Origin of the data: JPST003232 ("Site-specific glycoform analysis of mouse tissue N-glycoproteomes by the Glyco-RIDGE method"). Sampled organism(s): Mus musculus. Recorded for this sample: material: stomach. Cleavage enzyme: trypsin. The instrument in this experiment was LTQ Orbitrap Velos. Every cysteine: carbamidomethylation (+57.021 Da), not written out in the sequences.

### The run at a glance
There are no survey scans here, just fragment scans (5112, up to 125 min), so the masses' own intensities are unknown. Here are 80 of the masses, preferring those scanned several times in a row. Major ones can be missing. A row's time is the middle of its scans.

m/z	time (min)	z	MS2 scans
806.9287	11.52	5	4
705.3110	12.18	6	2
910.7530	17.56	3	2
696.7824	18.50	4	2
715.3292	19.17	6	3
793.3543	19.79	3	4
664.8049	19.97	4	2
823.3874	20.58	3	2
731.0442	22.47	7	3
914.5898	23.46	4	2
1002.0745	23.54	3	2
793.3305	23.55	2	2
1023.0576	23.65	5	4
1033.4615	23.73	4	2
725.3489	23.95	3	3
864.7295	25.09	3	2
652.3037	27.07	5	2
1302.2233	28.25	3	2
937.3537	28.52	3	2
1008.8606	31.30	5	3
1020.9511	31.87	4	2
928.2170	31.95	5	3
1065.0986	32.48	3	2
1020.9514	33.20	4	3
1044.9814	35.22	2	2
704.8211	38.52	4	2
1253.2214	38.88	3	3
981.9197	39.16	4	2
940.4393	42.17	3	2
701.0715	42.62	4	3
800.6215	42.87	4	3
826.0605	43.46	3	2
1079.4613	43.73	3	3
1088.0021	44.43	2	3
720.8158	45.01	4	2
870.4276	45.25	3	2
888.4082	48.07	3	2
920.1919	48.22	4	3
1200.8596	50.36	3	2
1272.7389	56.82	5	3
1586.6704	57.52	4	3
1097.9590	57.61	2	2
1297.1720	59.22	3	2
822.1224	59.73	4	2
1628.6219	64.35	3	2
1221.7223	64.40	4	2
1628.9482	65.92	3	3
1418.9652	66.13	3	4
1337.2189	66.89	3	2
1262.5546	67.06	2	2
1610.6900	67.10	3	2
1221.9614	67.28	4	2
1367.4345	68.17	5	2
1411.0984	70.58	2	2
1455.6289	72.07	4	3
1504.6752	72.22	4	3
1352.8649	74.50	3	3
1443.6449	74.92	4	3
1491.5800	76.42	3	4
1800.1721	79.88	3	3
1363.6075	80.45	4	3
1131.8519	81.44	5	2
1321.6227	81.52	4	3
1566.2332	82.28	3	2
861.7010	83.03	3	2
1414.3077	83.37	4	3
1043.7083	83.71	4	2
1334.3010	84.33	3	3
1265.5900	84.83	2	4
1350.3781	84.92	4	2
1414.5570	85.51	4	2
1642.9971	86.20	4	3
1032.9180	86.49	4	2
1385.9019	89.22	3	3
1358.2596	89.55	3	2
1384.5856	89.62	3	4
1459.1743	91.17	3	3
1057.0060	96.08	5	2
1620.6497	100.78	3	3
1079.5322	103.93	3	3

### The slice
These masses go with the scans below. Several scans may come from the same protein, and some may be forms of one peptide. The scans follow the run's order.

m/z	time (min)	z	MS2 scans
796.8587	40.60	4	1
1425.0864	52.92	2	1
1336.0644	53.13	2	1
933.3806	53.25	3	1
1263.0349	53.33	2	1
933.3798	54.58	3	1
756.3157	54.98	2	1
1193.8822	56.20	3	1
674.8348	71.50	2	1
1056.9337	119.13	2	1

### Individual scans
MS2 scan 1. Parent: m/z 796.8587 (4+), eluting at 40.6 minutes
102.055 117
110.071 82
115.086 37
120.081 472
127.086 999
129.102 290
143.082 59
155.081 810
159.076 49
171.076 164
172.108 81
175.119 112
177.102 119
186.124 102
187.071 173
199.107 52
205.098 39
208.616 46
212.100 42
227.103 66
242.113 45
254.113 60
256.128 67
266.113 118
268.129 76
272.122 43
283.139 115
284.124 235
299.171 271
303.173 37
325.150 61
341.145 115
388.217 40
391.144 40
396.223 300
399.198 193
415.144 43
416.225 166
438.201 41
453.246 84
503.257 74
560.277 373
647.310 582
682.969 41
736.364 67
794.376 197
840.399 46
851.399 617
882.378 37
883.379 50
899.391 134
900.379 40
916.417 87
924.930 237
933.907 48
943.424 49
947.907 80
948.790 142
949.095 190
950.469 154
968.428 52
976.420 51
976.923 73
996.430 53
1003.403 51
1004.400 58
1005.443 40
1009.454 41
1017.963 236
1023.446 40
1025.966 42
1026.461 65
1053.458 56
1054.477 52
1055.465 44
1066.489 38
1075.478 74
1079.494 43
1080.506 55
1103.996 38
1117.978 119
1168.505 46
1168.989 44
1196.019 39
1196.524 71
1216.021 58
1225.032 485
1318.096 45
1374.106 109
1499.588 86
Top hit: GPEGPP[+15.9949]GKP[+15.9949]GEDGEP[+15.9949]GRNGNTGEVGFSGSP[+15.9949]GAR, fair
Annotation:
127.086,a2
155.081,b2
851.399,y9
647.310,y7
1225.032,y25^2
120.081,imm(F)
560.277,y6
396.223,internal-PP[+15.9949]GK
299.171,internal-P[+15.9949]GK
924.930,y19^2
1017.963,y21^2
284.124,b3
794.376,y8
399.198,y4-NH3
187.071,internal-EG
416.225,y4
171.076,internal-P[+15.9949]G
950.469,y10
177.102,internal-GF-CO
1117.978,b23^2
266.113,b3-H2O
102.055,imm(E)
341.145,b4
175.119,y1
1374.106,y28^2
186.124,internal-GK
916.417,y28^3
268.129,internal-GPP[+15.9949]
503.257,y5
1075.478,y22^2
1196.524,b25^2 iso1
736.364,b8
256.128,a3
227.103,internal-PE
325.150,internal-GPP[+15.9949]G
143.082,internal-P[+15.9949]G-CO
1216.021,y25-H2O^2
1053.458,b22^2
199.107,internal-PE-CO
159.076,internal-TG
1168.505,y24^2
208.616,y4^2
242.113,internal-P[+15.9949]GA
415.144,internal-P[+15.9949]GED
438.201,b5
1009.454,y21-NH3^2
205.098,internal-GF
1196.019,b25^2

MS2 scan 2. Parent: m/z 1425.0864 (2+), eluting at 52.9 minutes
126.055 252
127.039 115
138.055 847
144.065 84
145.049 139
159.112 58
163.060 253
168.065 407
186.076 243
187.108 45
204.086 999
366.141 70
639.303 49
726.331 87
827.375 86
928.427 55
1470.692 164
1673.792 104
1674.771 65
Top hit: no confident match

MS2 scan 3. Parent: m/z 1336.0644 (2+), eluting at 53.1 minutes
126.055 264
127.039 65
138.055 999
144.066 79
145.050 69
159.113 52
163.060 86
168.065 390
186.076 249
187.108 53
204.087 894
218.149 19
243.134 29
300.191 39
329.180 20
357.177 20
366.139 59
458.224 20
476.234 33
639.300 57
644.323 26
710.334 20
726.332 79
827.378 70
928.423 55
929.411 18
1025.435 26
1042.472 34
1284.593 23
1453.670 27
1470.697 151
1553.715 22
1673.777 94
Top hit: SVLENTTSYEEAK, glycosylated (about 1200 Da of glycan, composition uncertain), good
Annotation:
138.055,HexNAc fragment
204.087,HexNAc
168.065,HexNAc-2H2O
186.076,HexNAc-H2O
1470.697,Y0
1673.777,Y1
726.332,y6
144.066,HexNAc fragment
827.378,y7
366.139,HexHexNAc
639.300,y5
928.423,y8
187.108,b2
159.113,a2
300.191,b3
1042.472,y9
476.234,y4
243.134,internal-LE
644.323,b6
1025.435,y9-NH3
1284.593,y11
329.180,y3-H2O
458.224,y4-H2O
357.177,internal-LEN
218.149,y2

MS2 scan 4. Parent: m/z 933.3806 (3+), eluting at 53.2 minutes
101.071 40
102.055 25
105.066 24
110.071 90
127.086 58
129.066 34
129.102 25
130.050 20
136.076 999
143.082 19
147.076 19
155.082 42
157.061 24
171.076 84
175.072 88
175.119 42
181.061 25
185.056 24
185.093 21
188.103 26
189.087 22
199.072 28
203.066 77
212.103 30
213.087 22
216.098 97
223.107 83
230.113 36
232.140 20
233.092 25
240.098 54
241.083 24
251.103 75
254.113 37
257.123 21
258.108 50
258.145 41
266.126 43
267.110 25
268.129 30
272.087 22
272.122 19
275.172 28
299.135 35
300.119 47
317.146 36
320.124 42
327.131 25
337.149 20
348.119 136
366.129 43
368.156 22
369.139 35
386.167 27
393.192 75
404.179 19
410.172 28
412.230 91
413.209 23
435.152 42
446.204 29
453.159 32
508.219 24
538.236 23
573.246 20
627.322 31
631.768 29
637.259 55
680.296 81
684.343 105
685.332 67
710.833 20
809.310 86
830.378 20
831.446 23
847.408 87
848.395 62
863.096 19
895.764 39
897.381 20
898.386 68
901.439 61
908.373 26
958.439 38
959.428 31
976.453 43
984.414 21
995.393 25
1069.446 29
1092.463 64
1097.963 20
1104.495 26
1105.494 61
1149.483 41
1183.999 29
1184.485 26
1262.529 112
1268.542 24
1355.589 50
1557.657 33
Top hit: DSYSSQTSQQESDSYEQ[+0.9840]YGSQHQK, good
Annotation:
136.076,imm(Y)
348.119,b3-H2O
684.343,y6
216.098,internal-SQ
412.230,y3
110.071,imm(H)
175.072,a2
847.408,y7
171.076,internal-TS-H2O
223.107,internal-SY-CO
203.066,b2
251.103,internal-SY
1105.494,y9
240.098,internal-QE-H2O
258.108,internal-QE
1355.589,y11
366.129,b3
266.126,internal-QH
976.453,y8
435.152,b4-H2O
258.145,y2-NH3
101.071,imm(Q)
958.439,y8-H2O
230.113,internal-QT
317.146,internal-SQT
299.135,internal-SQT-H2O
1557.657,y13
453.159,b4
959.428,y8-NH3
627.322,y5
212.103,internal-QT-H2O
275.172,y2
386.167,internal-QQE
188.103,internal-SQ-CO
129.102,y1-H2O
102.055,imm(E)
233.092,internal-SY-H2O
1268.542,y10
185.056,b2-H2O
368.156,internal-QQE-H2O
189.087,internal-TS
257.123,internal-QQ
830.378,y7-NH3
404.179,internal-SSQT

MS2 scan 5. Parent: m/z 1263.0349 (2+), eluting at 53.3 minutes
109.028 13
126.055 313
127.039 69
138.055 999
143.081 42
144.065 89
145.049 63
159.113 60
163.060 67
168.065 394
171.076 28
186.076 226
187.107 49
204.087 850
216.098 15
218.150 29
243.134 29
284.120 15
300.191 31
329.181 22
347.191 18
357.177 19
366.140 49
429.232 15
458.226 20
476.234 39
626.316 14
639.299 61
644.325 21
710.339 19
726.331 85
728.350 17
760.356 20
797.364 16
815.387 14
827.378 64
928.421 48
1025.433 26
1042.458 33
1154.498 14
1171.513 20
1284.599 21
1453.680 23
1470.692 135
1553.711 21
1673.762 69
Top hit: SVLEN[+1054.3700]TTSYEEAK, good
Annotation:
138.055,HexNAc fragment
204.087,HexNAc
168.065,HexNAc-2H2O
186.076,HexNAc-H2O
1470.692,Y0
144.065,HexNAc fragment
726.331,y6
1673.762,Y1
827.378,y7
639.299,y5
159.113,a2
366.140,HexHexNAc
187.107,b2
928.421,y8
476.234,y4
1042.458,y9
300.191,b3
218.150,y2
243.134,internal-LE
1025.433,y9-NH3
329.181,y3-H2O
1284.599,y11
644.325,b6
458.226,y4-H2O
1171.513,y10
357.177,internal-LEN
347.191,y3
728.350,b7-NH3
429.232,b4
216.098,internal-NT
626.316,b6-H2O

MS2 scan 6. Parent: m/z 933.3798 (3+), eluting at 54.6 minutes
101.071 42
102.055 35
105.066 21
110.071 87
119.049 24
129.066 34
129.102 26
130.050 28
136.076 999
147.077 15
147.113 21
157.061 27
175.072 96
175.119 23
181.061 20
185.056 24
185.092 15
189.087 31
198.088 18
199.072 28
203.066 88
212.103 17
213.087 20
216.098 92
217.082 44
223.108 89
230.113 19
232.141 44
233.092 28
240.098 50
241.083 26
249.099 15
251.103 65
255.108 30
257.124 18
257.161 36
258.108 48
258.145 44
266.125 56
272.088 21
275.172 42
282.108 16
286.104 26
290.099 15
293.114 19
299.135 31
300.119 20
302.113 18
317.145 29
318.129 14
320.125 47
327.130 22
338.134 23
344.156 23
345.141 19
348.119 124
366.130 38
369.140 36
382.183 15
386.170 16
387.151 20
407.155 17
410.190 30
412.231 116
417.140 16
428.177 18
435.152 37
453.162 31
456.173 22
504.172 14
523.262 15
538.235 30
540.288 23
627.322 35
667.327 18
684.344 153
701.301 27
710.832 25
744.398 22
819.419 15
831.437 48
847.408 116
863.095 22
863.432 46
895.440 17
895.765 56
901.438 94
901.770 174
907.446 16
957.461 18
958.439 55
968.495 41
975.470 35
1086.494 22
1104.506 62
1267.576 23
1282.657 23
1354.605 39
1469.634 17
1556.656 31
Top hit: DSYSSQTSQ[+0.9840]QESDSYEQYGSQHQK, speculative; or DSYSSQTSQQ[+0.9840]ESDSYEQYGSQHQK, speculative; or DSYSSQ[+0.9840]TSQQESDSYEQYGSQHQK, speculative
Annotation under the best match:
136.076,imm(Y)
684.344,y6
348.119,b3-H2O
412.231,y3
847.408,y7
175.072,a2
216.098,internal-SQ
223.108,internal-SY-CO
203.066,b2
110.071,imm(H)
251.103,internal-SY
1104.506,y9
266.125,internal-QH
958.439,y8-NH3
258.108,internal-Q[+0.9840]Q
258.145,y2-NH3
217.082,internal-SQ[+0.9840]
101.071,imm(Q)
275.172,y2
1354.605,y11
366.130,b3
435.152,b4-H2O
257.161,y2-H2O
369.140,internal-Q[+0.9840]QE-H2O
627.322,y5
102.055,imm(E)
975.470,y8
189.087,internal-TS
453.162,b4
299.135,internal-SQT-H2O
1556.656,y13
317.145,internal-SQT
199.072,internal-SQ[+0.9840]-H2O
233.092,internal-SY-H2O
129.102,y1-H2O
185.056,b2-H2O
540.288,y4
338.134,a3
1267.576,y10
327.130,internal-SQ[+0.9840]Q-H2O
1086.494,y9-H2O
272.088,internal-SDS-H2O
147.113,y1
387.151,internal-Q[+0.9840]QE
300.119,internal-TSQ[+0.9840]-H2O
345.141,internal-SQ[+0.9840]Q
230.113,internal-QT
293.114,internal-YE
198.088,internal-SQ-H2O
957.461,y8-H2O
1469.634,y12
212.103,internal-QT-H2O
523.262,y4-NH3
290.099,internal-SDS
318.129,internal-TSQ[+0.9840]

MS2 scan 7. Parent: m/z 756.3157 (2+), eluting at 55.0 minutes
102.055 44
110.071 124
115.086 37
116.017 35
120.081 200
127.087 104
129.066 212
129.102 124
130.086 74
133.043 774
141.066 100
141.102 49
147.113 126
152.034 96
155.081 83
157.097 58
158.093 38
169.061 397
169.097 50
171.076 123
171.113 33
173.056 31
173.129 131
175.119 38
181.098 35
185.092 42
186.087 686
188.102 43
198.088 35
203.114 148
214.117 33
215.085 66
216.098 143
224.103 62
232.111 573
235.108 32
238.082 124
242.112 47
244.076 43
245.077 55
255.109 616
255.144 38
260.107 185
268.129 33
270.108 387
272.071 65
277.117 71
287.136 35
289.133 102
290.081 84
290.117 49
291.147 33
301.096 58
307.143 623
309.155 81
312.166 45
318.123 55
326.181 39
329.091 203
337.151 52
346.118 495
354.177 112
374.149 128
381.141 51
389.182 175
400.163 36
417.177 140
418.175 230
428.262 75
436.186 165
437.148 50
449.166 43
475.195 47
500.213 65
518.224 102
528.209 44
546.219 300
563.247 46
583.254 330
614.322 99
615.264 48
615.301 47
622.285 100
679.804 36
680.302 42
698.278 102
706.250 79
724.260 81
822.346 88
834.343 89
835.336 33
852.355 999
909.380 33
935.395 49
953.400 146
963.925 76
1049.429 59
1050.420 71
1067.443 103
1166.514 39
Top hit: GQCVNTPGDFECK, firm
Annotation:
852.355,y7
133.043,imm(C(cam))
186.087,b2
307.143,y2
232.111,internal-CV-CO
346.118,b3
169.061,b2-NH3
270.108,internal-PGD
583.254,y4
546.219,internal-PGDFE
418.175,y3-H2O
329.091,b3-NH3
120.081,imm(F)
260.107,internal-CV
436.186,y3
953.400,y8
216.098,internal-NT
417.177,internal-PGDF
374.149,internal-CVN
147.113,y1
129.102,y1-H2O
127.087,internal-PG-CO
1067.443,y9
289.133,y2-H2O
698.278,y5
834.343,y7-H2O
290.081,internal-EC
155.081,internal-PG
706.250,internal-PGDFEC
130.086,y1-NH3
1050.420,y9-NH3
277.117,internal-FE
272.071,internal-EC-H2O
1049.429,y9-H2O
318.123,a3
437.148,internal-FEC
935.395,y8-H2O
290.117,y2-NH3
475.195,internal-CVNT
102.055,imm(E)
449.166,internal-GDFE
188.102,internal-NT-CO
1166.514,y10
158.093,a2
198.088,internal-NT-H2O
214.117,internal-VN
835.336,y7-NH3
173.056,internal-GD

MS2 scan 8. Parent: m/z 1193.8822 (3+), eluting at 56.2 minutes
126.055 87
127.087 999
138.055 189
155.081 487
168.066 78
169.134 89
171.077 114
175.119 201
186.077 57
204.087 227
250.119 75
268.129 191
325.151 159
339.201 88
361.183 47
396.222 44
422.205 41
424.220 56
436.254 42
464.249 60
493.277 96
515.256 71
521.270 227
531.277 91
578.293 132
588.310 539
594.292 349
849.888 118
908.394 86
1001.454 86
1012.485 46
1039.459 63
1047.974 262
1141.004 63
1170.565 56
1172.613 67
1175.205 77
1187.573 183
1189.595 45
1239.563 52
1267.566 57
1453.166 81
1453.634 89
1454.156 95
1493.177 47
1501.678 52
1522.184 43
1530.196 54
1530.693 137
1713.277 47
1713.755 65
Top hit: GPP[+15.9949]GPVGPP[+15.9949]GSNGPVGEP[+15.9949]GPEGPAGNDGTP[+15.9949]GRDGAVGER, speculative
Annotation:
127.087,a2
588.310,y6
155.081,b2
594.292,y12^2
1047.974,y22^2
521.270,b6
175.119,y1
268.129,b3
1187.573,y12
325.151,b4
1530.693,y33^2 iso1
578.293,b7
849.888,y18^2
171.077,internal-P[+15.9949]G
493.277,a6
250.119,b3-H2O
515.256,y10^2
1039.459,y22-NH3^2
1141.004,y24^2
464.249,internal-PP[+15.9949]GPV
1267.566,y27^2
424.220,internal-P[+15.9949]GPVG
1530.196,y33^2
1501.678,y32^2
1713.277,y37^2
1493.177,y32-NH3^2
361.183,y3
1012.485,y10-NH3
422.205,b5

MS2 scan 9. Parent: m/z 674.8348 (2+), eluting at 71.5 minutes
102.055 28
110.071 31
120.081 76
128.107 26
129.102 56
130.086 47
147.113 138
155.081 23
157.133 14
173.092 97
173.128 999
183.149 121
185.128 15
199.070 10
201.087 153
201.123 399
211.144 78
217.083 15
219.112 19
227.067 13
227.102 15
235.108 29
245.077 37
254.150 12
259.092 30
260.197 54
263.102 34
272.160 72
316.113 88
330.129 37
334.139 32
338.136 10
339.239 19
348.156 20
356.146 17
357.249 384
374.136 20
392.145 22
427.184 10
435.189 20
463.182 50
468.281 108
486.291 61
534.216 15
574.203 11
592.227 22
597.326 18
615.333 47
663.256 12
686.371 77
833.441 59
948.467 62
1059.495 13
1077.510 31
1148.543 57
Top hit: SLAEDFAEQ[+0.9840]PIK, firm
Annotation:
173.128,a2
201.123,b2
357.249,y3
201.087,internal-AE
147.113,y1
183.149,internal-PI-CO
468.281,y4-H2O
173.092,internal-AE-CO
316.113,internal-AED
211.144,internal-PI
686.371,y6
120.081,imm(F)
272.160,b3
948.467,y8
486.291,y4
833.441,y7
1148.543,y10
129.102,y1-H2O
260.197,y2
463.182,internal-AEDF
130.086,y1-NH3
615.333,y5
330.129,internal-AEQ[+0.9840]
245.077,internal-ED
263.102,internal-DF
334.139,internal-DFA
1077.510,y9
259.092,internal-EQ[+0.9840]
235.108,internal-DF-CO
102.055,imm(E)
392.145,internal-EDF
374.136,internal-EDF-H2O
348.156,internal-FAE
339.239,y3-H2O
219.112,internal-FA
597.326,y5-H2O
356.146,internal-EQ[+0.9840]P
217.083,internal-ED-CO
185.128,internal-LA
227.102,internal-Q[+0.9840]P
157.133,internal-LA-CO
1059.495,y9-H2O
227.067,internal-ED-H2O
254.150,b3-H2O
427.184,internal-AEQ[+0.9840]P
338.136,internal-EQ[+0.9840]P-H2O

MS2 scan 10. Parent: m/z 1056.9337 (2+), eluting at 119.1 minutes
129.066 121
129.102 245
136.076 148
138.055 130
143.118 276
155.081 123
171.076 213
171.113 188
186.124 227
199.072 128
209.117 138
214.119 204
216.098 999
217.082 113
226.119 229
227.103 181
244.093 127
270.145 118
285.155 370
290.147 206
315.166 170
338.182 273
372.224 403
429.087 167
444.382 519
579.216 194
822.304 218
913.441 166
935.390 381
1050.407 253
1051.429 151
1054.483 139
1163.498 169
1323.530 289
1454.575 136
Top hit: TNVDQTMCLDINECERD, firm
Annotation:
216.098,b2
935.390,y7
1323.530,y10
1050.407,y8
822.304,y6
290.147,y2
579.216,y4
315.166,b3
1163.498,y9
1454.575,y11
199.072,b2-NH3

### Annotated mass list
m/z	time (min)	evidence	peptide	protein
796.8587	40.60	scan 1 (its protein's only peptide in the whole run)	GPEGPP[+15.9949]GKP[+15.9949]GEDGEP[+15.9949]GRNGNTGEVGFSGSP[+15.9949]GAR (uncertain)	Col5a2, if the peptide is right (rests on one peptide)
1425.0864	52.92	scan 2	unknown	-
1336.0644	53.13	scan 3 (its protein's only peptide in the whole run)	SVLENTTSYEEAK, glycosylated (about 1200 Da of glycan, composition uncertain)	Asah1 (rests on one peptide)
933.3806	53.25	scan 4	DSYSSQTSQQESDSYEQ[+0.9840]YGSQHQK	Rptn
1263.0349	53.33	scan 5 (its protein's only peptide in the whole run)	SVLEN[+1054.3700]TTSYEEAK	Asah1 (rests on one peptide)
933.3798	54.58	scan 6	DSYSSQTSQ[+0.9840]QESDSYEQYGSQHQK (uncertain)	Rptn
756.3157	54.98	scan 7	GQCVNTPGDFECK	Fbn1
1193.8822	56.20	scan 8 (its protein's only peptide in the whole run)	GPP[+15.9949]GPVGPP[+15.9949]GSNGPVGEP[+15.9949]GPEGPAGNDGTP[+15.9949]GRDGAVGER (only a guess)	Col5a2, if the peptide is right (rests on one peptide)
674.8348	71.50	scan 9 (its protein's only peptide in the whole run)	SLAEDFAEQ[+0.9840]PIK	Hyou1 (rests on one peptide)
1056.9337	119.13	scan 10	TNVDQTMCLDINECERD	Fbn1

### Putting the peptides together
- Scans 7 and 10: 2 peptides of Fibrillin-1 (Fbn1, Q61554). These scans cover residues 1086-1098 and 1884-1900 of its 2873 residues.